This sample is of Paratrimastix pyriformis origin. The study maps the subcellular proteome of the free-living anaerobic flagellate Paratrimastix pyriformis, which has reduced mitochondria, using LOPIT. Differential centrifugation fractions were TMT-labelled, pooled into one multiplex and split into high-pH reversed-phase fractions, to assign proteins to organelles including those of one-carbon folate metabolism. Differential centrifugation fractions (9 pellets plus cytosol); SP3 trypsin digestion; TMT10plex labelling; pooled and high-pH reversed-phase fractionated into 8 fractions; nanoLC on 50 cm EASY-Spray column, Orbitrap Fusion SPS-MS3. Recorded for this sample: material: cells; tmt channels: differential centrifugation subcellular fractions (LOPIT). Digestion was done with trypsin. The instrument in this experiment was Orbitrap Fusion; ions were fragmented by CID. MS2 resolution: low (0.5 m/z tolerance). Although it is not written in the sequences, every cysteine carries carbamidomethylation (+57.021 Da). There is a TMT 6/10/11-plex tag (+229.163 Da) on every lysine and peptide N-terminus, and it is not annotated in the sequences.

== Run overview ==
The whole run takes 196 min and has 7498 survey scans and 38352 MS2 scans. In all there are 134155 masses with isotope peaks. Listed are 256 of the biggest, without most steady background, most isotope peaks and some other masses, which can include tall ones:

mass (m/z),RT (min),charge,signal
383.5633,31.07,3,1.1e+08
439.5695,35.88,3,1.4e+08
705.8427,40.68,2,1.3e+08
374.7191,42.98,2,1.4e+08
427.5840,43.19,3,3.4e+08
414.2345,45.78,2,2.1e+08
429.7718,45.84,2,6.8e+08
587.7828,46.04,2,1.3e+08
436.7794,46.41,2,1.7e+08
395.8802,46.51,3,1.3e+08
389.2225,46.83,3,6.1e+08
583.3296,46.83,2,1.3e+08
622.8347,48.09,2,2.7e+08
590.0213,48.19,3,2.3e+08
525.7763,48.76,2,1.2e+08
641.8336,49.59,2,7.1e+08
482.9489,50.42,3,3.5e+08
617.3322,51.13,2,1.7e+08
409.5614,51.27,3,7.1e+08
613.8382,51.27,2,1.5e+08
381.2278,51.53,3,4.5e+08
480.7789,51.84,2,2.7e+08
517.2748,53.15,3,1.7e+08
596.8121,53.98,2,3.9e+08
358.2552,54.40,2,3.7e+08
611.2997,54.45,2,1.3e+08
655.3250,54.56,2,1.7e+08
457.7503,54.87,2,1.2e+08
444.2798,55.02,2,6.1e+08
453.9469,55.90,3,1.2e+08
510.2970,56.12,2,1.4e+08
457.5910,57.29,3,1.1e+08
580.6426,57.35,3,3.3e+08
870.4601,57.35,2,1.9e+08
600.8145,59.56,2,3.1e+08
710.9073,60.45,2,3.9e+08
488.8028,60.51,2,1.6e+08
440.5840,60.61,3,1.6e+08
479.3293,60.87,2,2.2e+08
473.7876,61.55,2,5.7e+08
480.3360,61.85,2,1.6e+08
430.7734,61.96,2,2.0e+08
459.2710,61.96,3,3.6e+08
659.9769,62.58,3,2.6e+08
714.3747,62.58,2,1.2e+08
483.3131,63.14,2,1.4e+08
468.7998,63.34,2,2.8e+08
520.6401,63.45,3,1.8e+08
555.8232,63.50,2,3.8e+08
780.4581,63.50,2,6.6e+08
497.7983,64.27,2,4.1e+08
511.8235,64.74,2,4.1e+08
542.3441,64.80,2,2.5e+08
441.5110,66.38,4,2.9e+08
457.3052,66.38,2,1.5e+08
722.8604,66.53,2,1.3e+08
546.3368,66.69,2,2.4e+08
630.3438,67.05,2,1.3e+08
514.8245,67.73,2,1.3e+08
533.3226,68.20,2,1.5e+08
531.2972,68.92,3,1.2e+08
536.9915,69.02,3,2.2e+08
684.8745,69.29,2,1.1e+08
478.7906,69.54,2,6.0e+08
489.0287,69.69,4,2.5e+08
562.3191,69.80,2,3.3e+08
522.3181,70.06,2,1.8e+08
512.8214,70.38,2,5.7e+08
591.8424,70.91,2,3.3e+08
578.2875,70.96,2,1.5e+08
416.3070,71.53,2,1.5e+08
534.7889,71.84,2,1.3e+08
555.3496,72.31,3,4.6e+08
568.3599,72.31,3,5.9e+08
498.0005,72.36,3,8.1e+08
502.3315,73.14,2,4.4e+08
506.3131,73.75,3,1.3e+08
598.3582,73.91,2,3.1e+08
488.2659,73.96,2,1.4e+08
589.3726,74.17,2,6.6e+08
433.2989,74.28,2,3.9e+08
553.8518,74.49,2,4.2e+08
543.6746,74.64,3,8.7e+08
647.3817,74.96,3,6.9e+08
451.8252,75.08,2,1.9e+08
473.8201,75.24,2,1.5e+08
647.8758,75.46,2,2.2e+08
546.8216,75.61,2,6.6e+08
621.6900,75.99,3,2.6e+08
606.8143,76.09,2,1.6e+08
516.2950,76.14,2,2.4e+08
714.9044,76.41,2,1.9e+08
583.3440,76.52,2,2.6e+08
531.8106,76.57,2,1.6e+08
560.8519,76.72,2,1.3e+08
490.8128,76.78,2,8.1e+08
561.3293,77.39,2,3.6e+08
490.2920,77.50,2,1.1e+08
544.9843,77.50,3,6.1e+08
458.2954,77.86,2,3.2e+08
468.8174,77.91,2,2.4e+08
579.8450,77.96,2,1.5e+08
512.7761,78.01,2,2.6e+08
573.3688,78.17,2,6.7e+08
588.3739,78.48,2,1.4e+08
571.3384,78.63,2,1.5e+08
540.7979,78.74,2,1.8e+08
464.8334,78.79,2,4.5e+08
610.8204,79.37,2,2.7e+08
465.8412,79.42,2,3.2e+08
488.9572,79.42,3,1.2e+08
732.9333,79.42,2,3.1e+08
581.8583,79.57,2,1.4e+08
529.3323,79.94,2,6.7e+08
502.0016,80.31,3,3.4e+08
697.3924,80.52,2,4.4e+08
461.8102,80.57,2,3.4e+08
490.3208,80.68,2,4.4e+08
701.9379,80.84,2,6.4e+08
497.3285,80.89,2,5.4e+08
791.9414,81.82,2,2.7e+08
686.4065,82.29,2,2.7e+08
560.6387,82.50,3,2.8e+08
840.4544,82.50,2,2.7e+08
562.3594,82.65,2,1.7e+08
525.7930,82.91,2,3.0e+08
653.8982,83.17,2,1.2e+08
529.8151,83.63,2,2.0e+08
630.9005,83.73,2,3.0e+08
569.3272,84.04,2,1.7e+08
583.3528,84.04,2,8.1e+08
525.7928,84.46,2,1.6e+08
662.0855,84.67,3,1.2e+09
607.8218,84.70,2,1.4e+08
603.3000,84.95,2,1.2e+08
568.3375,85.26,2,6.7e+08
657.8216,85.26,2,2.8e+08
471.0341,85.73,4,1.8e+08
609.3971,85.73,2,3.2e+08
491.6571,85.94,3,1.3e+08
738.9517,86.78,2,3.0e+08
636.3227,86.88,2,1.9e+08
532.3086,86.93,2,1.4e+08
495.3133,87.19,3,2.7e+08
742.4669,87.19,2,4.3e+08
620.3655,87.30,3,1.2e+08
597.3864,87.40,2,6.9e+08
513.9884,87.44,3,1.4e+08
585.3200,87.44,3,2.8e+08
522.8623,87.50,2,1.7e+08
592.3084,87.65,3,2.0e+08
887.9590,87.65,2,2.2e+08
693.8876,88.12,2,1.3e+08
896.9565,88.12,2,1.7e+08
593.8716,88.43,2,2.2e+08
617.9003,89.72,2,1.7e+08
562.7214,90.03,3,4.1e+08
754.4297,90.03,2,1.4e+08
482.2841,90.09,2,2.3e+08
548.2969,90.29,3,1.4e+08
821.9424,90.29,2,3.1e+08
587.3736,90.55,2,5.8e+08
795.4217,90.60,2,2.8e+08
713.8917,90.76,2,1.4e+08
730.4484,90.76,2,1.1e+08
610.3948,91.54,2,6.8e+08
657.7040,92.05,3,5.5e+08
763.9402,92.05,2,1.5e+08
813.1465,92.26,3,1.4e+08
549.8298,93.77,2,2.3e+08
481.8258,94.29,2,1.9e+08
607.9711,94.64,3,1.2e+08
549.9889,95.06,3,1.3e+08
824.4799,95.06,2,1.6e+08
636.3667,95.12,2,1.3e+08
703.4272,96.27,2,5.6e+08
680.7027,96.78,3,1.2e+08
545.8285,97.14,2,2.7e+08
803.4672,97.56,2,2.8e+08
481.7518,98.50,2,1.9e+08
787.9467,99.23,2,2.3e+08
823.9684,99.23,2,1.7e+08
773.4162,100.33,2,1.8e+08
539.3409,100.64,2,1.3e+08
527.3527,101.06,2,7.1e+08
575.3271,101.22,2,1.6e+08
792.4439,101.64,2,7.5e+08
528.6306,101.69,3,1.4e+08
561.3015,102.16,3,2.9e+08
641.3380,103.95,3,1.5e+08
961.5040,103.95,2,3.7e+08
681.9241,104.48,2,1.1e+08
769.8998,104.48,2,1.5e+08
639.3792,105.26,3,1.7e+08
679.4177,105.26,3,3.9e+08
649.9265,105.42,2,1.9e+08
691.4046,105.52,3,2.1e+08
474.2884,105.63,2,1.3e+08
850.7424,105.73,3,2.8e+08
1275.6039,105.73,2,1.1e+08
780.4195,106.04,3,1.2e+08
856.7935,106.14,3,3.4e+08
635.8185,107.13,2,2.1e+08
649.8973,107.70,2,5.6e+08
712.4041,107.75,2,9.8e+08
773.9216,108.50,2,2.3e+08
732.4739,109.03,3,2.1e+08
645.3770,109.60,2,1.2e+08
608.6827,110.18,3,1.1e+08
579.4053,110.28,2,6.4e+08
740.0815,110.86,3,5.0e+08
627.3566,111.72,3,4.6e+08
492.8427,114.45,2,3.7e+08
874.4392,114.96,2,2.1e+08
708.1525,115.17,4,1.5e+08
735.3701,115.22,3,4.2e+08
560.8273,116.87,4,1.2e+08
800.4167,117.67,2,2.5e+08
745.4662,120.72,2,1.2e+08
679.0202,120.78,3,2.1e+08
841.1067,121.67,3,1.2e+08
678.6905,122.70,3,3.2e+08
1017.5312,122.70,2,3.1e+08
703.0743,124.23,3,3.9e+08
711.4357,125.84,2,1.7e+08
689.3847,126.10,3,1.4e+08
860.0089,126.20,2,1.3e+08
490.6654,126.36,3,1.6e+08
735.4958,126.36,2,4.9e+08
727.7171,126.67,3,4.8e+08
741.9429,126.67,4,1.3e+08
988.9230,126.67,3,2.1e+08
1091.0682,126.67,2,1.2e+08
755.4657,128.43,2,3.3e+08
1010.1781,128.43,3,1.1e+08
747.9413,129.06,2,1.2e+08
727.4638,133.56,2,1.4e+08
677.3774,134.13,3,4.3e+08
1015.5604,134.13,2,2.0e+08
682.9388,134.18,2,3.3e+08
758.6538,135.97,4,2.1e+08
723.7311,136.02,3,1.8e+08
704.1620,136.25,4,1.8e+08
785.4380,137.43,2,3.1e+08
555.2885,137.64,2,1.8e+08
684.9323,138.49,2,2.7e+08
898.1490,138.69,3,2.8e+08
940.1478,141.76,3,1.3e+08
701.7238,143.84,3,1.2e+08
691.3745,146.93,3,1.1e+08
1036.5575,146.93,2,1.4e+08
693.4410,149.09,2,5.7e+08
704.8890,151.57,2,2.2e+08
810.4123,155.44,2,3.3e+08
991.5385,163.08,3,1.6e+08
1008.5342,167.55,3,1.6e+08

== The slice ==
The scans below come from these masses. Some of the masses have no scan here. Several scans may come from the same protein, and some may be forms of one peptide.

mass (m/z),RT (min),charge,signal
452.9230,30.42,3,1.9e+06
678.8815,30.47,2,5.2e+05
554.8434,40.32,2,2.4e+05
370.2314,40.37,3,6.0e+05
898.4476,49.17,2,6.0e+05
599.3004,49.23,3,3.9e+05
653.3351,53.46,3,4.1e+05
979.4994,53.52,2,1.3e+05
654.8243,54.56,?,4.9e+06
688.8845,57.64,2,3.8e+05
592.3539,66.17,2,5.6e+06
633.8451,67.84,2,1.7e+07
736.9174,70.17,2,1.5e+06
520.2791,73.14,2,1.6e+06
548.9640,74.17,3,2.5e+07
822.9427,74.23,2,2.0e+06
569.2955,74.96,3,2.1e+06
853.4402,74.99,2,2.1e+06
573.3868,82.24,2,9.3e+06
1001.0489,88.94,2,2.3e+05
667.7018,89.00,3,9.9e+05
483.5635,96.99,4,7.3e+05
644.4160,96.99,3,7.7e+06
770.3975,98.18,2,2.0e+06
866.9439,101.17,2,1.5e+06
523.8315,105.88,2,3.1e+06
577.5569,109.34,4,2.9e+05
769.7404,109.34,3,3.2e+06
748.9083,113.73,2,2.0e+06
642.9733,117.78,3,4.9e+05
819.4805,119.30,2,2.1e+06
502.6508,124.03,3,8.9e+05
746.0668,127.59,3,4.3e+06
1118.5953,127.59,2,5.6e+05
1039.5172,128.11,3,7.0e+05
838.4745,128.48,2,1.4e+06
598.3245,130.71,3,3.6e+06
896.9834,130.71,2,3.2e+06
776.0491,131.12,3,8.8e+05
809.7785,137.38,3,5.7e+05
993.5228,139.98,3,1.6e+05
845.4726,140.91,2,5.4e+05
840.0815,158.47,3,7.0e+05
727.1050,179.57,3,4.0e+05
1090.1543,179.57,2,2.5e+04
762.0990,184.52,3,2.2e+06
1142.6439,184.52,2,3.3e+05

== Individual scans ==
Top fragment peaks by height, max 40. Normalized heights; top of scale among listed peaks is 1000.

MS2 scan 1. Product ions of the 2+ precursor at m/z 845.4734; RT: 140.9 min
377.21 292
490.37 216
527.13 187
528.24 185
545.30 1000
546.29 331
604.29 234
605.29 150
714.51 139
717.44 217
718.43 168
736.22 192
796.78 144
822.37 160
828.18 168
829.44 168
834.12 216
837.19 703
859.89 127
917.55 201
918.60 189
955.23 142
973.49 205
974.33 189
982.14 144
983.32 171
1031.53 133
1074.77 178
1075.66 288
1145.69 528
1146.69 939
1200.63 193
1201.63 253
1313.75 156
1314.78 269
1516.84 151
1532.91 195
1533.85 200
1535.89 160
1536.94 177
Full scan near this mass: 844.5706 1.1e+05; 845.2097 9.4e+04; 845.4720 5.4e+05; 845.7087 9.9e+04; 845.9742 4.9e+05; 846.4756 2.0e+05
Rank 1: FLNLEALDQIER
Reliability: confident
Annotated peaks: [(377.21, "b1"), (490.37, "b2"), (545.30, "y4"), (546.29, "y4 M+1"), (604.29, "b3"), (717.44, "b4"), (829.44, "b5-NH3"), (917.55, "b6"), (973.49, "y8"), (1145.69, "b8"), (1200.63, "y10"), (1313.75, "y11")]

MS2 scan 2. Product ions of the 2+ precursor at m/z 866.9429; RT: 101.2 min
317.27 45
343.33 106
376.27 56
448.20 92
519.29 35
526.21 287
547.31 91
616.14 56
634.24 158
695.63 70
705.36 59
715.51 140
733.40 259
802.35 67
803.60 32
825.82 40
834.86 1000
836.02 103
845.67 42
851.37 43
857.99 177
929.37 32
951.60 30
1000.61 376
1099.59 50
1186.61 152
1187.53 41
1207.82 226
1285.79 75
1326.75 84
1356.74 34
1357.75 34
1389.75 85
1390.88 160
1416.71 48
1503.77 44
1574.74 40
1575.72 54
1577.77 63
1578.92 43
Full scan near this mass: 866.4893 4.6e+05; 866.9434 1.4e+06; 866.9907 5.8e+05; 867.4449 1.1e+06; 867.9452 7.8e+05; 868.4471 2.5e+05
Rank 1: SMVSVPVYDSYTR
Reliability: confident
Annotated peaks: [(317.27, "b1"), (448.20, "b2"), (519.29, "a3"), (526.21, "y4"), (547.31, "b3"), (634.24, "b4"), (705.36, "a5"), (715.51, "b5-H2O"), (733.40, "b5"), (802.35, "a6"), (857.99, "parent-H2O²⁺"), (929.37, "b7"), (1000.61, "y8"), (1099.59, "y9"), (1186.61, "y10"), (1187.53, "y10 M+1"), (1207.82, "b9"), (1285.79, "y11"), (1416.71, "y12")]

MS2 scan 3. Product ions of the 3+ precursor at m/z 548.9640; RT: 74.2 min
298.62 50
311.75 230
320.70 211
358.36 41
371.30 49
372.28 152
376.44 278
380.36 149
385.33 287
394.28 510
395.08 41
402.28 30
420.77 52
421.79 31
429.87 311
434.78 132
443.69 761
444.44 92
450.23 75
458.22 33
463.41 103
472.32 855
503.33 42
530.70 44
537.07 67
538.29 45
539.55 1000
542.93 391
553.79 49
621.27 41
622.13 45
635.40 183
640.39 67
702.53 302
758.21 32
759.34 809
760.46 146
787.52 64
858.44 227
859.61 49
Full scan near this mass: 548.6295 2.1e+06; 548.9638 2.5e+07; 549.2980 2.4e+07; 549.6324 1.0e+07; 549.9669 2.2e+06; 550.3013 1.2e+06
Rank 1: GDHTFVGYYK
Reliability: confident
Annotated peaks: [(320.70, "b4²⁺"), (358.36, "y1-H2O"), (376.44, "y1"), (380.36, "y4²⁺"), (385.33, "b5-H2O²⁺ or b2-NH3"), (394.28, "b5²⁺"), (402.28, "b2"), (429.87, "y5²⁺"), (434.78, "b6-H2O²⁺"), (443.69, "b6²⁺"), (463.41, "b7-H2O²⁺"), (472.32, "b7²⁺"), (503.33, "y6²⁺"), (539.55, "y2"), (635.40, "b9²⁺"), (640.39, "b4"), (702.53, "y3"), (759.34, "y4"), (760.46, "y4 M+1"), (787.52, "b5"), (858.44, "y5"), (859.61, "y5 M+1")]

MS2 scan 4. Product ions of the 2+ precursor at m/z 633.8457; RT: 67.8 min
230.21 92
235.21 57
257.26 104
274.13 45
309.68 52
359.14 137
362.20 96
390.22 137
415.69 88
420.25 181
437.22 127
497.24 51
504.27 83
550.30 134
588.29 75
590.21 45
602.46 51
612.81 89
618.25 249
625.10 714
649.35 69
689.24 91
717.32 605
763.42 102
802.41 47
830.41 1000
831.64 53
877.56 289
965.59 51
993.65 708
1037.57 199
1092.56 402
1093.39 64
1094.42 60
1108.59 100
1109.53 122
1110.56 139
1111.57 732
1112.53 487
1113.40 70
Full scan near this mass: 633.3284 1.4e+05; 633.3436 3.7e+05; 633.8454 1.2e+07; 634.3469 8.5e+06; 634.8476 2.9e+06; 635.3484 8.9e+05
Rank 1: CNNVLYVR
Reliability: confident
Annotated peaks: [(274.13, "y2"), (362.20, "a1"), (390.22, "b1"), (420.25, "y3-NH3"), (437.22, "y3"), (504.27, "b2"), (550.30, "y4"), (590.21, "a3"), (618.25, "b3"), (625.10, "parent-H2O²⁺"), (649.35, "y5"), (717.32, "b4"), (763.42, "y6"), (802.41, "a5"), (830.41, "b5"), (877.56, "y7"), (965.59, "a6"), (993.65, "b6"), (1092.56, "b7"), (1093.39, "b7 M+1")]

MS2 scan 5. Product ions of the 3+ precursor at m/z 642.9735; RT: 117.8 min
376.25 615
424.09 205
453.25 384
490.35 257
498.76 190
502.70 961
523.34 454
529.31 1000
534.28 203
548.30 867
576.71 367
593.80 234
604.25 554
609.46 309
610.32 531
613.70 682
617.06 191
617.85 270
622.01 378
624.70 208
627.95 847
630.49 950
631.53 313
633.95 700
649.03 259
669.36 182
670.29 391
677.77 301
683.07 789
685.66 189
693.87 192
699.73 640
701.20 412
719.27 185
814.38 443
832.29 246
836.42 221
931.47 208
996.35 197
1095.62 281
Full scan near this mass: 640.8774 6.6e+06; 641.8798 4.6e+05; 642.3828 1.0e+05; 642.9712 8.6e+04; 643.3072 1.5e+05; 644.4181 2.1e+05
Rank 1: WDGTFCVMATPEQR
Reliability: confident
Annotated peaks: [(529.31, "y4"), (548.30, "b7²⁺"), (613.70, "b8²⁺"), (630.49, "y5"), (631.53, "y5 M+1"), (670.29, "y11²⁺"), (699.73, "b10²⁺"), (701.20, "y6"), (832.29, "y7"), (836.42, "b5"), (931.47, "y8"), (996.35, "b6"), (1095.62, "b7")]

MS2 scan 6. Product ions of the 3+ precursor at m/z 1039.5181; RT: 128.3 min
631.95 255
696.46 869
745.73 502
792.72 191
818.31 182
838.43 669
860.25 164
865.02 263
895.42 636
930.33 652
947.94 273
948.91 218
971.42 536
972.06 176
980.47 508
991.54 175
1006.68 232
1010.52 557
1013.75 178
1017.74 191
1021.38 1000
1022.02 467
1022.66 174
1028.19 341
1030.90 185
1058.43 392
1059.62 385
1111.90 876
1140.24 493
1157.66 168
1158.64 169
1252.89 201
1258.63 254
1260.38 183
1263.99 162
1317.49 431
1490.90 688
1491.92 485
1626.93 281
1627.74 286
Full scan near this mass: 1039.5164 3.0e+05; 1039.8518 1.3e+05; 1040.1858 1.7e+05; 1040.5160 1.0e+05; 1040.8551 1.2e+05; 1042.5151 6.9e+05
Rank 1: not identified

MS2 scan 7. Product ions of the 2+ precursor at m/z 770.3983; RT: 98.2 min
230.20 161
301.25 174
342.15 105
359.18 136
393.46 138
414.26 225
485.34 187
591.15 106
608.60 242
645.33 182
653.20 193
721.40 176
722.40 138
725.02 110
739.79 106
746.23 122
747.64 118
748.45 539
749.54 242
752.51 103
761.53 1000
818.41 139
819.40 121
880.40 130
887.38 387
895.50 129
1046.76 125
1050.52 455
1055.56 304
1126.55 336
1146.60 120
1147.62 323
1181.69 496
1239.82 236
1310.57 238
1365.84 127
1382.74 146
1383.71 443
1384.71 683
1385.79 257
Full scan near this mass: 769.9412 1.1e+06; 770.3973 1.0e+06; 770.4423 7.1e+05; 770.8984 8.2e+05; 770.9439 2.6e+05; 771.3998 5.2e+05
Rank 1: ALACEIYMPSR
Reliability: confident
Annotated peaks: [(301.25, "b1"), (342.15, "y3-NH3"), (359.18, "y3"), (414.26, "b2"), (485.34, "b3"), (645.33, "b4"), (653.20, "y5"), (761.53, "parent-H2O²⁺"), (887.38, "b6"), (895.50, "y7"), (1050.52, "b7"), (1055.56, "y8"), (1126.55, "y9"), (1181.69, "b8")]

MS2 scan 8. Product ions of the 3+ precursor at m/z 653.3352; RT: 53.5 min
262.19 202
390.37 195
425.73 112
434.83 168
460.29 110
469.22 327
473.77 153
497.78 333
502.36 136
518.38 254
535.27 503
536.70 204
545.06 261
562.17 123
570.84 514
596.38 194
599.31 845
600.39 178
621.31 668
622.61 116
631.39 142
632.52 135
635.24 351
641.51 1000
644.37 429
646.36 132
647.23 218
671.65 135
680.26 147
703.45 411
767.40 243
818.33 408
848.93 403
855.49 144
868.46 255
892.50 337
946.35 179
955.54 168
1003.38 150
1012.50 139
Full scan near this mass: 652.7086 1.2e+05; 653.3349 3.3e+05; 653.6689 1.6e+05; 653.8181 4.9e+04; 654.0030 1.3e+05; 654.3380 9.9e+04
Rank 1: LAGGAPATSGGADGQQQSR
Reliability: confident
Annotated peaks: [(262.19, "y2"), (390.37, "y3"), (469.22, "b9-H2O²⁺"), (473.77, "y9²⁺"), (497.78, "b10-H2O²⁺"), (502.36, "y10²⁺"), (518.38, "y4"), (535.27, "b11²⁺"), (570.84, "b12²⁺"), (596.38, "y12²⁺"), (599.31, "b5"), (600.39, "b5 M+1"), (646.36, "y5"), (680.26, "y14²⁺"), (703.45, "y6"), (767.40, "b7"), (818.33, "y7"), (848.93, "b17²⁺"), (868.46, "b8"), (892.50, "b18²⁺"), (946.35, "y9"), (955.54, "b9"), (1003.38, "y10"), (1012.50, "b10")]

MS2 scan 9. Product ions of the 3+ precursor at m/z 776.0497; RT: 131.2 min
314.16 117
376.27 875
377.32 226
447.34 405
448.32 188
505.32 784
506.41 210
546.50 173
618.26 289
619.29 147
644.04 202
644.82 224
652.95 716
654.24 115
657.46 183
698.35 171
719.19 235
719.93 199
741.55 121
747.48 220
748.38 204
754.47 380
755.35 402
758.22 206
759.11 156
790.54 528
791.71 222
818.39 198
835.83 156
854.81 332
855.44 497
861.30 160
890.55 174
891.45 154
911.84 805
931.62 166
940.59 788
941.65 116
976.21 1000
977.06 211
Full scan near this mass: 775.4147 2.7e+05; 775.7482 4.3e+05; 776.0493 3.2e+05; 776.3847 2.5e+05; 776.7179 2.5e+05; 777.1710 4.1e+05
Rank 1: CTPCICDCVLAELEK
Reliability: confident
Annotated peaks: [(376.27, "y1"), (377.32, "y1 M+1"), (505.32, "y2"), (506.41, "y2 M+1"), (618.26, "y3"), (619.29, "y3 M+1"), (698.35, "b9²⁺"), (747.48, "y4"), (790.54, "b11²⁺"), (818.39, "y5"), (854.81, "b12²⁺"), (911.84, "b13²⁺"), (931.62, "y6"), (976.21, "b14²⁺")]

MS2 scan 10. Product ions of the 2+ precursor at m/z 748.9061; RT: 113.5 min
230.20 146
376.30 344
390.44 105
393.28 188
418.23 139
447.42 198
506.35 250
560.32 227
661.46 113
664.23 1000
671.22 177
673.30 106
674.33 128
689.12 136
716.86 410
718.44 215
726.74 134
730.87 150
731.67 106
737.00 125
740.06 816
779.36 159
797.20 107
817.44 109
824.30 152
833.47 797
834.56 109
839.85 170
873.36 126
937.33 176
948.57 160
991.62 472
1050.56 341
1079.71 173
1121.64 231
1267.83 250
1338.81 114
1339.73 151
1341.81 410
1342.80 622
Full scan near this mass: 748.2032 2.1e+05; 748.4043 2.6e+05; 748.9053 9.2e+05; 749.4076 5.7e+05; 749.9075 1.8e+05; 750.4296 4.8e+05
Rank 1: GMMDCLLAK
Reliability: confident
Annotated peaks: [(376.30, "y1"), (390.44, "a2"), (418.23, "b2"), (447.42, "y2"), (560.32, "y3"), (664.23, "b4"), (673.30, "y4"), (740.06, "parent-H2O²⁺"), (824.30, "b5"), (833.47, "y5"), (834.56, "y5 M+1"), (937.33, "b6"), (948.57, "y6"), (1050.56, "b7"), (1079.71, "y7"), (1121.64, "b8")]

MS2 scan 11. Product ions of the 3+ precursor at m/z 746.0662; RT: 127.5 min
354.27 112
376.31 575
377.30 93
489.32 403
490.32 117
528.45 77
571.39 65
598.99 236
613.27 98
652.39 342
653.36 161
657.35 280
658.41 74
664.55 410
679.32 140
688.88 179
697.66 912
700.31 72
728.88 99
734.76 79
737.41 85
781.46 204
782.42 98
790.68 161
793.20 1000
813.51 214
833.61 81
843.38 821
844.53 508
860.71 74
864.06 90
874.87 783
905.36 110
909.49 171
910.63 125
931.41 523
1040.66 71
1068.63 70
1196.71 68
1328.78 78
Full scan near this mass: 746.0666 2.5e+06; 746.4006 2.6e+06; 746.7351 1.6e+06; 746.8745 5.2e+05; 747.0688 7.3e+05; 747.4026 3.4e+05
Rank 1: AAGVEWPQQMQEYLK
Reliability: confident
Annotated peaks: [(354.27, "b2-H2O"), (376.31, "y1"), (377.30, "y1 M+1"), (489.32, "y2"), (490.32, "y2 M+1"), (528.45, "b4"), (598.99, "b9²⁺"), (652.39, "y3"), (653.36, "y3 M+1"), (657.35, "b5"), (658.41, "b5 M+1"), (664.55, "b10²⁺"), (697.66, "y9²⁺"), (781.46, "y4"), (782.42, "y4 M+1"), (790.68, "y10²⁺"), (793.20, "b12²⁺"), (843.38, "b6"), (844.53, "b6 M+1"), (874.87, "b13²⁺"), (909.49, "y5"), (910.63, "y5 M+1"), (931.41, "b14²⁺"), (1040.66, "y6"), (1068.63, "b8"), (1196.71, "b9")]

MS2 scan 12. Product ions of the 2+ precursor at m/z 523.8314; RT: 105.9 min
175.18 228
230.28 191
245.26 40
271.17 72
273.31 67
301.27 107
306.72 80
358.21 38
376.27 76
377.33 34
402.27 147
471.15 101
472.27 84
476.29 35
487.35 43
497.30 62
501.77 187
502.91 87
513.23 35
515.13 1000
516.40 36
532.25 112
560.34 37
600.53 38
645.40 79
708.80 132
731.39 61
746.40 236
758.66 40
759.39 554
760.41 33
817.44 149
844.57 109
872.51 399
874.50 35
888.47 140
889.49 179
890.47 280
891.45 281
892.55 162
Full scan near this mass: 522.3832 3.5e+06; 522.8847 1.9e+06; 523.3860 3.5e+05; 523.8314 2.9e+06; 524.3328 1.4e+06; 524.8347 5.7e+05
Rank 1: ATLPFLR
Reliability: confident
Annotated peaks: [(175.18, "y1"), (271.17, "y2-NH3"), (273.31, "a1"), (301.27, "b1"), (402.27, "b2"), (487.35, "a3"), (497.30, "b3-H2O"), (515.13, "parent-H2O²⁺"), (532.25, "y4"), (645.40, "y5"), (731.39, "a5"), (746.40, "y6"), (759.39, "b5"), (760.41, "b5 M+1"), (872.51, "b6")]

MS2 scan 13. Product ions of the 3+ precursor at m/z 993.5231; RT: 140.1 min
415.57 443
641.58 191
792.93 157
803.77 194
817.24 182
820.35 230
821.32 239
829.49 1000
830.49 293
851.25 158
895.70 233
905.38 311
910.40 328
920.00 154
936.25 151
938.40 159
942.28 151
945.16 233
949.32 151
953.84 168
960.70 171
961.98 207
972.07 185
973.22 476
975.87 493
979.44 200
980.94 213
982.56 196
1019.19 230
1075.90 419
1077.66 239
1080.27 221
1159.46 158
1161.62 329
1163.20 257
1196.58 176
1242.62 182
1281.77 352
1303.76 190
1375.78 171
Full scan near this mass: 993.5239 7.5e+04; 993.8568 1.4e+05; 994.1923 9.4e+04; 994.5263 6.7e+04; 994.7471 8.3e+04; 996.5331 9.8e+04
Rank 1: AVQEYPCLIACYPNAGLPN[Deamidated]ALGK
Reliability: likely
Annotated peaks: [(415.57, "y6²⁺"), (641.58, "y11²⁺"), (820.35, "b5"), (829.49, "y6"), (830.49, "y6 M+1"), (982.56, "y8-NH3"), (1019.19, "b16²⁺"), (1075.90, "b17²⁺"), (1077.66, "b7"), (1080.27, "y18²⁺"), (1161.62, "y19²⁺"), (1281.77, "y11"), (1303.76, "b9")]

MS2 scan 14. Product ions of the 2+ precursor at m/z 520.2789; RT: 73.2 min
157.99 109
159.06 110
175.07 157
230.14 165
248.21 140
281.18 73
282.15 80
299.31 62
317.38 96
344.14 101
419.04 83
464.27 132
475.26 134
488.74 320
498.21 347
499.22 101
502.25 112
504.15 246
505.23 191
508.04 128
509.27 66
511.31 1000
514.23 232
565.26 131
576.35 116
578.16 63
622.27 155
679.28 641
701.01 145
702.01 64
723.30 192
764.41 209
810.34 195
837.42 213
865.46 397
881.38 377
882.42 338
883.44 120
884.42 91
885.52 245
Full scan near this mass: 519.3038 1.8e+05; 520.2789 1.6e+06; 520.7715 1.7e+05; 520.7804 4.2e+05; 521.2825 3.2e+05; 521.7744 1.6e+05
Rank 1: SFTGGWR
Reliability: probable
Annotated peaks: [(157.99, "y1-NH3"), (159.06, "W immonium"), (175.07, "y1"), (344.14, "y2-NH3"), (464.27, "b2"), (475.26, "y4"), (511.31, "parent-H2O²⁺"), (565.26, "b3"), (576.35, "y5"), (622.27, "b4"), (679.28, "b5"), (723.30, "y6"), (837.42, "a6"), (865.46, "b6")]

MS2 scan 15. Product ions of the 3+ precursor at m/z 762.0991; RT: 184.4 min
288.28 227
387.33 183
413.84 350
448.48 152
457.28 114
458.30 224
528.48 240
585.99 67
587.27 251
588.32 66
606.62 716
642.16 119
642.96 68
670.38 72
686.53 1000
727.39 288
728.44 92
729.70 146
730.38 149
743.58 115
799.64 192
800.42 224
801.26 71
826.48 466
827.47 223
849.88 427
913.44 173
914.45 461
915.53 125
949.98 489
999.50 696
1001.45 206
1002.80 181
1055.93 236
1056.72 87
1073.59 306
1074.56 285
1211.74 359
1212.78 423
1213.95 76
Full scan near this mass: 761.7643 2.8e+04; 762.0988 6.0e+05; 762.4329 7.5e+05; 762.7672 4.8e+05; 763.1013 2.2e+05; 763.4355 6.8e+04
Rank 1: IVDLGVSCPLSDIVEAVIR
Reliability: confident
Annotated peaks: [(288.28, "y2"), (387.33, "y3"), (413.84, "b6²⁺"), (458.30, "y4"), (585.99, "b9²⁺"), (587.27, "y5"), (588.32, "y5 M+1"), (606.62, "y11²⁺"), (670.38, "b4"), (686.53, "y6 or y12²⁺"), (727.39, "b5"), (728.44, "b5 M+1"), (730.38, "y13²⁺"), (743.58, "b12²⁺"), (799.64, "y7"), (800.42, "b13²⁺"), (826.48, "b6"), (827.47, "b6 M+1"), (849.88, "b14²⁺"), (914.45, "y8"), (915.53, "y8 M+1"), (949.98, "b16²⁺"), (999.50, "b17²⁺"), (1001.45, "y9"), (1055.93, "b18²⁺"), (1073.59, "b8"), (1211.74, "y11")]

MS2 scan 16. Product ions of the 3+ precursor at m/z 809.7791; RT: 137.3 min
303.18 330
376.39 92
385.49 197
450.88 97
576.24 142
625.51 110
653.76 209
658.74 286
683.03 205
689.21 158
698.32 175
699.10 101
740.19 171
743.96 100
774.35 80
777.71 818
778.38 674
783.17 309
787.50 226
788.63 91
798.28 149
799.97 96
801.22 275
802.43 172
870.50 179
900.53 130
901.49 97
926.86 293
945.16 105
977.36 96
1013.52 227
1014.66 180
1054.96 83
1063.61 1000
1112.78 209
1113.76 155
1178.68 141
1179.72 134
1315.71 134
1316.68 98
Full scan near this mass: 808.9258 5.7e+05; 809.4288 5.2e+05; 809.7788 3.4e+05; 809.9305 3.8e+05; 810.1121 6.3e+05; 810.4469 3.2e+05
Rank 1: SNAITALLVHDNFLITGDQR
Reliability: confident
Annotated peaks: [(303.18, "y2"), (450.88, "b7²⁺"), (576.24, "y5"), (625.51, "b10²⁺"), (658.74, "y11²⁺"), (683.03, "b11²⁺"), (740.19, "b12²⁺"), (787.50, "b6"), (788.63, "b6 M+1"), (802.43, "y7"), (900.53, "b7"), (901.49, "b7 M+1"), (926.86, "b15²⁺"), (977.36, "b16²⁺"), (1013.52, "b8"), (1014.66, "b8 M+1"), (1063.61, "y9"), (1112.78, "b9"), (1113.76, "b9 M+1"), (1178.68, "y10"), (1315.71, "y11"), (1316.68, "y11 M+1")]

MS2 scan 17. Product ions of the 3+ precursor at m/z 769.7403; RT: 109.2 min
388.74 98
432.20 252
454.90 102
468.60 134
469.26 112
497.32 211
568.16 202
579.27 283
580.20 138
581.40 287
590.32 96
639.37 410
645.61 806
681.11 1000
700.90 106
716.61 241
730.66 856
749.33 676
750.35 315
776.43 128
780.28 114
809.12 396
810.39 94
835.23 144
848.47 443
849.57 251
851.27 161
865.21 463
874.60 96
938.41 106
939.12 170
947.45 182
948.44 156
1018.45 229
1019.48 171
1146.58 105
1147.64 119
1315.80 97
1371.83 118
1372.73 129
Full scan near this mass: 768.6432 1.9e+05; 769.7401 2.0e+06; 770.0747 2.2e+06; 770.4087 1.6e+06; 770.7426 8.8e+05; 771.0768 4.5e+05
Rank 1: GPLAAHCGPAQAVVGLFPCR
Reliability: confident
Annotated peaks: [(388.74, "b6²⁺"), (432.20, "y3"), (469.26, "a3"), (497.32, "b3"), (579.27, "y4"), (580.20, "y4 M+1"), (581.40, "b10²⁺"), (639.37, "b5"), (645.61, "b11²⁺"), (681.11, "b12²⁺"), (730.66, "b13²⁺"), (749.33, "y6"), (750.35, "y6 M+1"), (776.43, "b6"), (780.28, "b14²⁺"), (835.23, "y15²⁺"), (848.47, "y7"), (849.57, "y7 M+1"), (865.21, "b16²⁺"), (938.41, "b17²⁺"), (947.45, "y8"), (1018.45, "y9"), (1019.48, "y9 M+1"), (1146.58, "y10"), (1371.83, "y13")]

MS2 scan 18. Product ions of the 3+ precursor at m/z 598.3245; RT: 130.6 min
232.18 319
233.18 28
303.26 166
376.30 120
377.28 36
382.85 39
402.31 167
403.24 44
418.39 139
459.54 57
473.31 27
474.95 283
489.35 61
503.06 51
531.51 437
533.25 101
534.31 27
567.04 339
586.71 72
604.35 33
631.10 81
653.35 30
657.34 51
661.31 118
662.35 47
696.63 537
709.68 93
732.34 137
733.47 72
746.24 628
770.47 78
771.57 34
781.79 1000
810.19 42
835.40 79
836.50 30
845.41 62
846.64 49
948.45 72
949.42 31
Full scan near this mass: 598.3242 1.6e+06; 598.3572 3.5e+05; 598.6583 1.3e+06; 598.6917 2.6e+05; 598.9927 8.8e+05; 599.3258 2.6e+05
Rank 1: GGEYQALLAQMVAGR
Reliability: confident
Annotated peaks: [(232.18, "y2"), (303.26, "y3"), (402.31, "y4"), (403.24, "y4 M+1"), (418.39, "b6²⁺"), (473.31, "b3"), (474.95, "b7²⁺"), (531.51, "b8²⁺"), (533.25, "y5"), (534.31, "y5 M+1"), (567.04, "b9²⁺"), (631.10, "b10²⁺"), (661.31, "y6"), (662.35, "y6 M+1"), (696.63, "b11²⁺"), (732.34, "y7"), (733.47, "y7 M+1"), (746.24, "b12²⁺"), (781.79, "b13²⁺"), (835.40, "b6"), (836.50, "b6 M+1"), (845.41, "y8"), (948.45, "b7"), (949.42, "b7 M+1")]

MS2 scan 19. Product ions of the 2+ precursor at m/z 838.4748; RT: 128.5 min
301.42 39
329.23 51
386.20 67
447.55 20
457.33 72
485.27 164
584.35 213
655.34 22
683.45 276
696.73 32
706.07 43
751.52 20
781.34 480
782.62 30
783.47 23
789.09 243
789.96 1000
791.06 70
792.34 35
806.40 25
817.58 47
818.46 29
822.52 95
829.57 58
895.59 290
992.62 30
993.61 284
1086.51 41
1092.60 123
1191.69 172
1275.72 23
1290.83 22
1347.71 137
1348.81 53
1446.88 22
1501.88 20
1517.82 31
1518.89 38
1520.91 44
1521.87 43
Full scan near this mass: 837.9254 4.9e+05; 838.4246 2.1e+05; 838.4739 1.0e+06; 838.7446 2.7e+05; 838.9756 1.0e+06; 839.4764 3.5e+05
Rank 1: VGVVVPDYCGLLR
Reliability: confident
Annotated peaks: [(301.42, "a1"), (329.23, "b1"), (386.20, "b2"), (457.33, "a3"), (485.27, "b3"), (584.35, "b4"), (655.34, "a5"), (683.45, "b5"), (781.34, "y6"), (829.57, "parent-H2O²⁺"), (895.59, "b7"), (993.61, "y8"), (1092.60, "y9"), (1191.69, "y10"), (1275.72, "b10"), (1290.83, "y11"), (1347.71, "y12"), (1348.81, "y12 M+1"), (1501.88, "b12")]

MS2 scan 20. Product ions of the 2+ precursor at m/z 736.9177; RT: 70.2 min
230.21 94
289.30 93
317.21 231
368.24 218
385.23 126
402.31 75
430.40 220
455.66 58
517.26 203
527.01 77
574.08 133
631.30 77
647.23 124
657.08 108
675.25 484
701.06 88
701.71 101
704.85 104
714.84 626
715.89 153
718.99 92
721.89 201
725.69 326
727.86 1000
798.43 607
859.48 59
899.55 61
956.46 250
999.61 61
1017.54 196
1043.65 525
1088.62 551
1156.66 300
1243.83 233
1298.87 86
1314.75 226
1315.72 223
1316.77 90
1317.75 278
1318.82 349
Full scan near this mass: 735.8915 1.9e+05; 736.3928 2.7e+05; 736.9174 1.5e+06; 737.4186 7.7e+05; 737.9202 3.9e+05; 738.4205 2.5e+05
Rank 1: SLSGTPSSAAPLR
Reliability: confident
Annotated peaks: [(289.30, "a1"), (317.21, "b1"), (368.24, "y3-NH3"), (385.23, "y3"), (402.31, "a2"), (430.40, "b2"), (517.26, "b3"), (675.25, "b5"), (727.86, "parent-H2O²⁺"), (798.43, "y8"), (859.48, "b7"), (899.55, "y9"), (956.46, "y10"), (999.61, "b9-H2O"), (1017.54, "b9"), (1043.65, "y11"), (1088.62, "b10"), (1156.66, "y12")]

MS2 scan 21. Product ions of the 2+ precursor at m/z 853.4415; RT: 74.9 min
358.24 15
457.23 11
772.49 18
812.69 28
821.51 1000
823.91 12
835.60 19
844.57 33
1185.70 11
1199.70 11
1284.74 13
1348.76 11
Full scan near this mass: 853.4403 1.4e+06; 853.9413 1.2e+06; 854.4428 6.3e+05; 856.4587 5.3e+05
Rank 1: QVGEEVSQLGAGM[Oxidation]R
Reliability: probable
Annotated peaks: [(358.24, "b1"), (772.49, "b5"), (844.57, "parent-H2O²⁺"), (1199.70, "b9")]

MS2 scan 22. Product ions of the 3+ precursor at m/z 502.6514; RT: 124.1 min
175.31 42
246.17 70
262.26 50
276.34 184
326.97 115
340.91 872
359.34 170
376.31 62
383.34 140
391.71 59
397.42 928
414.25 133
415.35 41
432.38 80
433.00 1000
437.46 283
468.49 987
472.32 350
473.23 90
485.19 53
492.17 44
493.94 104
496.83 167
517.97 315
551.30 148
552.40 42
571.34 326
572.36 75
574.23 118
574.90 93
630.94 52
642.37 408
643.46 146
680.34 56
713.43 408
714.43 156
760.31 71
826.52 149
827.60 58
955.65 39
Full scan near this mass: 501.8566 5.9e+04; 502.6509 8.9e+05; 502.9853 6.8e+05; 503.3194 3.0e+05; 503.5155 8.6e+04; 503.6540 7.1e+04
Rank 1: ALHELAAVLLAR
Reliability: confident
Annotated peaks: [(246.17, "y2"), (276.34, "b3²⁺"), (340.91, "b4²⁺"), (359.34, "y3"), (397.42, "b5²⁺"), (414.25, "b2"), (415.35, "b2 M+1"), (433.00, "b6²⁺"), (468.49, "b7²⁺"), (472.32, "y4"), (473.23, "y4 M+1"), (496.83, "parent-H2O³⁺"), (517.97, "b8²⁺"), (551.30, "b3"), (552.40, "b3 M+1"), (571.34, "y5"), (572.36, "y5 M+1"), (574.23, "b9²⁺"), (630.94, "b10²⁺"), (642.37, "y6"), (643.46, "y6 M+1"), (680.34, "b4"), (713.43, "y7"), (714.43, "y7 M+1"), (826.52, "y8"), (827.60, "y8 M+1"), (955.65, "y9")]

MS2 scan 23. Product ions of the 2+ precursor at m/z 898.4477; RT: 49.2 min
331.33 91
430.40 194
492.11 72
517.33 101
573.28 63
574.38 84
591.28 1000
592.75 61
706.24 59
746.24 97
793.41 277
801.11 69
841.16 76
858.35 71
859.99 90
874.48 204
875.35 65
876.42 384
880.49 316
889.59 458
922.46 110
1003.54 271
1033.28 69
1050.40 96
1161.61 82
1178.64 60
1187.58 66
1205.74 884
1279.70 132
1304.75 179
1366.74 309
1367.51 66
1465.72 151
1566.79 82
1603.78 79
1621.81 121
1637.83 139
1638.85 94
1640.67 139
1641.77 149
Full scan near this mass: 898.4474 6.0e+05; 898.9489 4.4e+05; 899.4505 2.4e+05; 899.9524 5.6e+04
Rank 1: TVSTQQESDVSTER
Reliability: confident
Annotated peaks: [(331.33, "b1"), (430.40, "b2"), (492.11, "y4"), (517.33, "b3"), (573.28, "y5-H2O"), (574.38, "y5-NH3"), (591.28, "y5"), (706.24, "y6"), (746.24, "b5"), (793.41, "y7"), (874.48, "b6"), (875.35, "b6 M+1"), (889.59, "parent-H2O²⁺"), (922.46, "y8"), (1003.54, "b7"), (1033.28, "y9-NH3"), (1050.40, "y9"), (1161.61, "y10-NH3"), (1178.64, "y10"), (1187.58, "b9-H2O"), (1205.74, "b9"), (1279.70, "y11"), (1304.75, "b10"), (1366.74, "y12"), (1465.72, "y13"), (1603.78, "b13-H2O"), (1621.81, "b13")]

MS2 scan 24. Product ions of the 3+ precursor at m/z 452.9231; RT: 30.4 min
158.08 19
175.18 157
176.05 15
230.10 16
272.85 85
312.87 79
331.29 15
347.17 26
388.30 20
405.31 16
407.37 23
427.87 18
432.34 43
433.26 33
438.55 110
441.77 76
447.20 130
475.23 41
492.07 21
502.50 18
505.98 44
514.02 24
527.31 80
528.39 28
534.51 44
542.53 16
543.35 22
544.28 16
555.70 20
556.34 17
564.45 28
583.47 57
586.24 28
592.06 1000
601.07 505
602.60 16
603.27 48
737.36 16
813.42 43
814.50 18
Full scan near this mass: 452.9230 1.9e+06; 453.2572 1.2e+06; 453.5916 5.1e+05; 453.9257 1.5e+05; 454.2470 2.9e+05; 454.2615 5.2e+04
Rank 1: TGRPLQQGDR
Reliability: confident
Annotated peaks: [(175.18, "y1"), (272.85, "b3²⁺"), (347.17, "y3"), (407.37, "y7²⁺"), (441.77, "b6²⁺"), (447.20, "parent-H2O³⁺"), (475.23, "y4"), (505.98, "b7²⁺"), (514.02, "y9²⁺"), (527.31, "b3-NH3"), (528.39, "b3-NH3 M+1"), (534.51, "b8²⁺"), (586.24, "y5-NH3"), (592.06, "b9²⁺"), (603.27, "y5"), (813.42, "y7"), (814.50, "y7 M+1")]

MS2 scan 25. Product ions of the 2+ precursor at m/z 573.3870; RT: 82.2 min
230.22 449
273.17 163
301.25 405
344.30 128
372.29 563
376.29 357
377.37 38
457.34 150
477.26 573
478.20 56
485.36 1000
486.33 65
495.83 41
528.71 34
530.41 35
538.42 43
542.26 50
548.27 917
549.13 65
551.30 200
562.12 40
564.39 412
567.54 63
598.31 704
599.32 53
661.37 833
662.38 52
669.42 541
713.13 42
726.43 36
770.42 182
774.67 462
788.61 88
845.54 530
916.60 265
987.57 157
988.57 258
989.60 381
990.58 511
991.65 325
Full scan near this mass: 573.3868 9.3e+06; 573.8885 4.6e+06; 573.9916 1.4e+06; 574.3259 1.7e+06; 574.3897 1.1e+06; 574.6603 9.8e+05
Rank 1: AALLATK
Reliability: likely
Also possible: AAILATK, unlikely
The I/L forms fit the peaks equally well.
Annotated peaks, assuming the first: [(273.17, "a1"), (301.25, "b1"), (344.30, "a2"), (372.29, "b2"), (376.29, "y1"), (377.37, "y1 M+1"), (457.34, "a3"), (477.26, "y2"), (478.20, "y2 M+1"), (485.36, "b3"), (486.33, "b3 M+1"), (530.41, "y3-H2O"), (548.27, "y3"), (549.13, "y3 M+1"), (564.39, "parent-H2O²⁺"), (598.31, "b4"), (599.32, "b4 M+1"), (661.37, "y4"), (662.38, "y4 M+1"), (669.42, "b5"), (770.42, "b6"), (774.67, "y5"), (845.54, "y6")]

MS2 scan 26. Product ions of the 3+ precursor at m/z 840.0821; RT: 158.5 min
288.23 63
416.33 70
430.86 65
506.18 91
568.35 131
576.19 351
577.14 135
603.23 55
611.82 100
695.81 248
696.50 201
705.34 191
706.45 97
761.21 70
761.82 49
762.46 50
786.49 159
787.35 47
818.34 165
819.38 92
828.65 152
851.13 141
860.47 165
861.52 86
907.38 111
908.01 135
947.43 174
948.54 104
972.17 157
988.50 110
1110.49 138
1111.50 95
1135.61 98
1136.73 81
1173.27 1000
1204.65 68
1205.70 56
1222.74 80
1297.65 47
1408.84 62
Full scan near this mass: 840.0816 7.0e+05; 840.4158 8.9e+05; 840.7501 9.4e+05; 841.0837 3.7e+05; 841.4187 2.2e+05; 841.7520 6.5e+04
Rank 1: FEPSAVQFSWYELECQLR
Reliability: confident
Annotated peaks: [(288.23, "y2"), (416.33, "y3"), (430.86, "b6²⁺"), (506.18, "b2"), (568.35, "b8²⁺"), (576.19, "y4"), (577.14, "y4 M+1"), (603.23, "b3"), (611.82, "b9²⁺"), (695.81, "b10-H2O²⁺"), (705.34, "y5"), (706.45, "y5 M+1"), (786.49, "b11²⁺"), (818.34, "y6"), (819.38, "y6 M+1"), (851.13, "b12²⁺"), (860.47, "b6"), (861.52, "b6 M+1"), (907.38, "b13²⁺"), (947.43, "y7"), (948.54, "y7 M+1"), (972.17, "b14²⁺"), (988.50, "b7"), (1110.49, "y8"), (1111.50, "y8 M+1"), (1135.61, "b8"), (1136.73, "b8 M+1"), (1204.65, "b9-H2O"), (1205.70, "b9-H2O M+1"), (1222.74, "b9"), (1408.84, "b10")]

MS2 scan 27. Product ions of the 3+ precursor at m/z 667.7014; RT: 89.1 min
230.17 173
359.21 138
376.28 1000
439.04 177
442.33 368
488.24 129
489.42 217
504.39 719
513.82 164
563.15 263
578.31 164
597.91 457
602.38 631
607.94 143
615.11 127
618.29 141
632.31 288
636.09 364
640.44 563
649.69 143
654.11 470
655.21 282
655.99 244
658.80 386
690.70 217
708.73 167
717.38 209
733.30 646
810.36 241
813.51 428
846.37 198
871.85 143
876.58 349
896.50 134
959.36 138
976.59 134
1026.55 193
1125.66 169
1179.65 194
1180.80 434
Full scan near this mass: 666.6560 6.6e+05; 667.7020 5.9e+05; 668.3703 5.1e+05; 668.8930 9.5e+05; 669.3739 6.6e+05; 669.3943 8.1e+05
Rank 1: VIPTPSSDVDEQQK
Reliability: confident
Annotated peaks: [(359.21, "y1-NH3"), (376.28, "y1"), (442.33, "b2"), (488.24, "y6²⁺"), (504.39, "y2"), (513.82, "b8²⁺"), (563.15, "b9²⁺"), (632.31, "y3"), (640.44, "b4"), (813.51, "b13²⁺"), (876.58, "y5"), (1026.55, "b8"), (1125.66, "b9")]

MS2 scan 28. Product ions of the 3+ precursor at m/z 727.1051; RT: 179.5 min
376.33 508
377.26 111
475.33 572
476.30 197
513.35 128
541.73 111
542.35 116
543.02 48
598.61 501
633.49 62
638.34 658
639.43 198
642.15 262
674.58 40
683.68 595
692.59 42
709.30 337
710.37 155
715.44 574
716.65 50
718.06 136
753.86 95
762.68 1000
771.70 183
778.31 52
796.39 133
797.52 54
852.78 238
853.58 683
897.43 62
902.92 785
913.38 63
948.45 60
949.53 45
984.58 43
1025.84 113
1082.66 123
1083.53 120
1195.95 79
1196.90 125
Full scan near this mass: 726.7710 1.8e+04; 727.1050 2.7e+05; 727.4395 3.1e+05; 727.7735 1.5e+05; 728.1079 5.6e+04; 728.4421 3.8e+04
Rank 1: LLLDDLLGLSTSAYVK
Reliability: confident
Annotated peaks: [(376.33, "y1"), (377.26, "y1 M+1"), (475.33, "y2"), (476.30, "y2 M+1"), (513.35, "b7²⁺"), (541.73, "b8²⁺"), (598.61, "b9²⁺"), (638.34, "y3"), (639.43, "y3 M+1"), (642.15, "b10²⁺"), (683.68, "b11-H2O²⁺"), (709.30, "y4"), (710.37, "y4 M+1"), (762.68, "b13-H2O²⁺"), (771.70, "b13²⁺"), (796.39, "y5"), (797.52, "y5 M+1"), (852.78, "b14²⁺"), (897.43, "y6"), (902.92, "b15²⁺"), (984.58, "y7"), (1025.84, "b7"), (1082.66, "b8"), (1195.95, "b9")]

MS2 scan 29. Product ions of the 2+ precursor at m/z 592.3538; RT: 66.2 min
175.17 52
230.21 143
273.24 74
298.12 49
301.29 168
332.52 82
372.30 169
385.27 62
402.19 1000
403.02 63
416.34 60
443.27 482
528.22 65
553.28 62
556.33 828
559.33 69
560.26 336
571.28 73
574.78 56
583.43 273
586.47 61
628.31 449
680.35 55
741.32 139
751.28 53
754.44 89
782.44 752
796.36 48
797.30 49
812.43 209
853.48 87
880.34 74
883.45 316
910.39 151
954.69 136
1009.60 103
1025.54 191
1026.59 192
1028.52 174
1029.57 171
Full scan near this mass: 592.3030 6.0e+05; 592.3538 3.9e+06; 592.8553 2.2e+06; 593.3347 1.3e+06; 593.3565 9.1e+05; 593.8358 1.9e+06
Rank 1: AAAIPEAGVR
Reliability: confident
Annotated peaks: [(175.17, "y1"), (273.24, "a1"), (301.29, "b1"), (372.30, "b2"), (385.27, "y4-NH3"), (402.19, "y4"), (403.02, "y4 M+1"), (443.27, "b3"), (528.22, "a4"), (556.33, "b4"), (583.43, "parent-H2O²⁺"), (628.31, "y6"), (741.32, "y7"), (754.44, "a6"), (782.44, "b6"), (812.43, "y8"), (853.48, "b7"), (883.45, "y9"), (910.39, "b8"), (1009.60, "b9")]

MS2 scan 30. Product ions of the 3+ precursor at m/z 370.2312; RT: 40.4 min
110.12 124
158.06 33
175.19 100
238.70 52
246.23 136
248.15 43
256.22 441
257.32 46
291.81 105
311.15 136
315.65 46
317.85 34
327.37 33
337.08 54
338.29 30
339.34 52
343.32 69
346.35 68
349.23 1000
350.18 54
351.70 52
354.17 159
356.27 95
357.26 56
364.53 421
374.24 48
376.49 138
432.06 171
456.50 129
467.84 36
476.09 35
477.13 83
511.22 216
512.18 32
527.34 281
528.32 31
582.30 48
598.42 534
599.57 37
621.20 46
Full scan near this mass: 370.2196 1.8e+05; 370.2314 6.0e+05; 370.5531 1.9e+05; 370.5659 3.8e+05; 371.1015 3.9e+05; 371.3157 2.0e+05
Rank 1: LIAAHQAR
Reliability: confident
Annotated peaks: [(110.12, "H immonium"), (175.19, "y1"), (246.23, "y2"), (256.22, "y4²⁺"), (291.81, "y5²⁺"), (327.37, "y6²⁺"), (343.32, "b1"), (356.27, "y3-H2O"), (364.53, "parent-H2O³⁺"), (374.24, "y3"), (456.50, "b2"), (467.84, "b7²⁺"), (511.22, "y4"), (512.18, "y4 M+1"), (527.34, "b3"), (528.32, "b3 M+1"), (582.30, "y5"), (598.42, "b4"), (599.57, "b4 M+1")]

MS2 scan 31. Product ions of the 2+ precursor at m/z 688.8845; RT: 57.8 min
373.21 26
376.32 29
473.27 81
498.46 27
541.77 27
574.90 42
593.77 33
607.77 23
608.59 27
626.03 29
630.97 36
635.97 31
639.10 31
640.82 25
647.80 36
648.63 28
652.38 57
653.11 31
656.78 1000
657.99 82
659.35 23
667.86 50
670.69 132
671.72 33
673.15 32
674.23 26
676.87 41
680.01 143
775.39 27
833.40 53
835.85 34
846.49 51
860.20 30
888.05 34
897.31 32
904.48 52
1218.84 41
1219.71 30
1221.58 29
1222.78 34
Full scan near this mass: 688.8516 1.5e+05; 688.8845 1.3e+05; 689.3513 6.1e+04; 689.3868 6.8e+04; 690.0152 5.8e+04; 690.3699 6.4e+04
Rank 1: GAASMGEAPK
Reliability: possible
Annotated peaks: [(376.32, "y1"), (473.27, "y2"), (498.46, "b4-H2O"), (680.01, "parent-H2O²⁺"), (833.40, "b7"), (904.48, "b8")]

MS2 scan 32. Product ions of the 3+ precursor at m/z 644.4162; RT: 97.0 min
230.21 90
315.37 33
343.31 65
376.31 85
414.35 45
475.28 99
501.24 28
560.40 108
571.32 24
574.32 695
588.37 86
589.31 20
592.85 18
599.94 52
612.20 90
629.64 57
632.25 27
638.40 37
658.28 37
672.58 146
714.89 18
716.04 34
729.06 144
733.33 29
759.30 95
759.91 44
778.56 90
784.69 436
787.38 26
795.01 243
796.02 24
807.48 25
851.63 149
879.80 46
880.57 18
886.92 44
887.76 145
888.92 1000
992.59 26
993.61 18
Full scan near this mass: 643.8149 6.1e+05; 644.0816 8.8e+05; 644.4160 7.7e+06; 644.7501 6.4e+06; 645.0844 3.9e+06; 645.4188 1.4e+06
Rank 1: LASMTGKPVIVK
Reliability: confident
Annotated peaks: [(315.37, "a1"), (343.31, "b1"), (376.31, "y1"), (414.35, "b2"), (475.28, "y2"), (501.24, "b3"), (574.32, "b7²⁺"), (588.37, "y3"), (589.31, "y3 M+1"), (599.94, "y7²⁺"), (632.25, "b4"), (672.58, "b9²⁺"), (716.04, "y9²⁺"), (729.06, "b10²⁺"), (733.33, "b5"), (759.30, "y10²⁺"), (778.56, "b11²⁺"), (784.69, "y5"), (795.01, "y11²⁺")]

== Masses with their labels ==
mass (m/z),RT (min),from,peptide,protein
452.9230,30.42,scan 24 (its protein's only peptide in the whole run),TGRPLQQGDR,Uncharacterized protein (A0ABQ8UY32) (rests on one peptide)
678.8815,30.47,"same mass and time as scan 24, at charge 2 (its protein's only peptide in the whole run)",TGRPLQQGDR,Uncharacterized protein (A0ABQ8UY32) (rests on one peptide)
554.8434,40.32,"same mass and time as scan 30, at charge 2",LIAAHQAR,Methionine synthase (A0ABQ8UIL1)
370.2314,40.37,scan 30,LIAAHQAR,Methionine synthase (A0ABQ8UIL1)
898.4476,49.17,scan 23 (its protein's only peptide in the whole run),TVSTQQESDVSTER,Golgin 84 (A0ABQ8UE72) (rests on one peptide)
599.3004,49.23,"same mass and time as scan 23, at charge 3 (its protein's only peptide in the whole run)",TVSTQQESDVSTER,Golgin 84 (A0ABQ8UE72) (rests on one peptide)
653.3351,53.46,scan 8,LAGGAPATSGGADGQQQSR,Uncharacterized protein (A0ABQ8UAH4)
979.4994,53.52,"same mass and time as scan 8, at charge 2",LAGGAPATSGGADGQQQSR,Uncharacterized protein (A0ABQ8UAH4)
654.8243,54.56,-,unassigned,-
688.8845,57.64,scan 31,GAASMGEAPK (uncertain),"Uncharacterized protein (A0ABQ8UAH4), if the peptide is right"
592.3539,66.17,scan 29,AAAIPEAGVR,Long chain acyl-CoA synthetase 7 (A0ABQ8UMS4)
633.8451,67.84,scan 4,CNNVLYVR,Sm protein F (A0ABQ8U8R7)
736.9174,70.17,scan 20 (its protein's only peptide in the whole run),SLSGTPSSAAPLR,Uncharacterized protein (A0ABQ8UHV0) (rests on one peptide)
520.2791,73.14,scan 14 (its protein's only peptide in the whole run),SFTGGWR,Peptidase M28 domain-containing protein (A0ABQ8US22) (rests on one peptide)
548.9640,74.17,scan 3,GDHTFVGYYK,Long chain acyl-CoA synthetase 7 (A0ABQ8UMS4)
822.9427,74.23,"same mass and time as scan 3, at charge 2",GDHTFVGYYK,Long chain acyl-CoA synthetase 7 (A0ABQ8UMS4)
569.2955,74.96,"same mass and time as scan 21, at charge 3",QVGEEVSQLGAGM[Oxidation]R,Long chain acyl-CoA synthetase 7 (A0ABQ8UMS4)
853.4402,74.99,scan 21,QVGEEVSQLGAGM[Oxidation]R,Long chain acyl-CoA synthetase 7 (A0ABQ8UMS4)
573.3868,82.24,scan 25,AALLATK (I or L uncertain),Methionine synthase (A0ABQ8UIL8)
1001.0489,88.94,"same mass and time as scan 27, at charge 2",VIPTPSSDVDEQQK,Etoposide-induced protein 2.4-domain-containing protein (A0ABQ8UPA2)
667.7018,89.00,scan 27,VIPTPSSDVDEQQK,Etoposide-induced protein 2.4-domain-containing protein (A0ABQ8UPA2)
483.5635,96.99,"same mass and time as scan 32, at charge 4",LASMTGKPVIVK,Sm protein F (A0ABQ8U8R7)
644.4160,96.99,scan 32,LASMTGKPVIVK,Sm protein F (A0ABQ8U8R7)
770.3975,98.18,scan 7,ALACEIYMPSR,Uncharacterized protein (A0ABQ8UM96)
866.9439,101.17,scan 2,SMVSVPVYDSYTR,Long chain acyl-CoA synthetase 7 (A0ABQ8UMS4)
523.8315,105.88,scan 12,ATLPFLR,Methionine synthase (A0ABQ8UIL1)
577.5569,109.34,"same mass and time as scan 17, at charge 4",GPLAAHCGPAQAVVGLFPCR,Methionine synthase (A0ABQ8UIL1)
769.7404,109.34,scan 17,GPLAAHCGPAQAVVGLFPCR,Methionine synthase (A0ABQ8UIL1)
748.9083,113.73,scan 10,GMMDCLLAK,rRNA-processing protein FCF1 (A0ABQ8UU60)
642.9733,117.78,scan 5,WDGTFCVMATPEQR,Uncharacterized protein (A0ABQ8U935)
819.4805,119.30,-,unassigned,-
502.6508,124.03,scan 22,ALHELAAVLLAR,Uncharacterized protein (A0ABQ8UM96)
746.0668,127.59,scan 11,AAGVEWPQQMQEYLK,Uncharacterized protein (A0ABQ8U935)
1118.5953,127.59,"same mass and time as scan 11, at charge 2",AAGVEWPQQMQEYLK,Uncharacterized protein (A0ABQ8U935)
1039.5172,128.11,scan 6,unassigned,-
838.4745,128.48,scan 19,VGVVVPDYCGLLR,Long chain acyl-CoA synthetase 7 (A0ABQ8UMS4)
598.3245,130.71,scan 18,GGEYQALLAQMVAGR,Methionine synthase (A0ABQ8UIL8)
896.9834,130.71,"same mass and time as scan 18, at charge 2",GGEYQALLAQMVAGR,Methionine synthase (A0ABQ8UIL8)
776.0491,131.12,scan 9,CTPCICDCVLAELEK,rRNA-processing protein FCF1 (A0ABQ8UU60)
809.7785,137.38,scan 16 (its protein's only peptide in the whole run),SNAITALLVHDNFLITGDQR,Cilia- and flagella-associated protein 251 (A0ABQ8U6I6) (rests on one peptide)
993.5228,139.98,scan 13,AVQEYPCLIACYPNAGLPN[Deamidated]ALGK (uncertain),"Methionine synthase (A0ABQ8UIL1), if the peptide is right"
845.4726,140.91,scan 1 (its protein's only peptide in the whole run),FLNLEALDQIER,Uncharacterized protein (A0ABQ8UBA6) (rests on one peptide)
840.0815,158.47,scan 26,FEPSAVQFSWYELECQLR,Uncharacterized protein (A0ABQ8U935)
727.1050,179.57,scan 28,LLLDDLLGLSTSAYVK,Uncharacterized protein (A0ABQ8UM96)
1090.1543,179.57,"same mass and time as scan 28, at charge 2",LLLDDLLGLSTSAYVK,Uncharacterized protein (A0ABQ8UM96)
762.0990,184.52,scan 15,IVDLGVSCPLSDIVEAVIR,Methionine synthase (A0ABQ8UIL1)
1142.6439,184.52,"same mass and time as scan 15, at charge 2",IVDLGVSCPLSDIVEAVIR,Methionine synthase (A0ABQ8UIL1)

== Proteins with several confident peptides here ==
- Scans 2, 3, 19, 21 and 29: 5 peptides of Long chain acyl-CoA synthetase 7 (PAPYR_3530, A0ABQ8UMS4). These scans cover residues 82-95, 126-138, 505-514, 594-606 and 661-670 of its 1766 residues.
- Scans 4 and 32: 2 peptides of Sm protein F (PAPYR_9270, A0ABQ8U8R7). These scans cover residues 11-22 and 66-73 of its 114 residues.
- Scans 5, 11 and 26: 3 peptides of Uncharacterized protein (PAPYR_9182, A0ABQ8U935). These scans cover residues 513-530, 669-683 and 706-719 of its 747 residues.
- Scans 7, 22 and 28: 3 peptides of Uncharacterized protein (PAPYR_3305, A0ABQ8UM96). These scans cover residues 406-416, 422-433 and 518-533 of its 1136 residues.
- Scans 9 and 10: 2 peptides of rRNA-processing protein FCF1 (PAPYR_3658, A0ABQ8UU60). These scans cover residues 87-110 of its 198 residues.
- Scans 12, 15, 17 and 30: 4 peptides of Methionine synthase (PAPYR_5128, A0ABQ8UIL1). These scans cover residues 779-797, 908-915, 1011-1030 and 1050-1056 of its 1103 residues. Scan 13 may belong here too.
- Scans 18 and 25: 2 peptides of Methionine synthase (PAPYR_5127, A0ABQ8UIL8). These scans cover residues 31-52 of its 196 residues.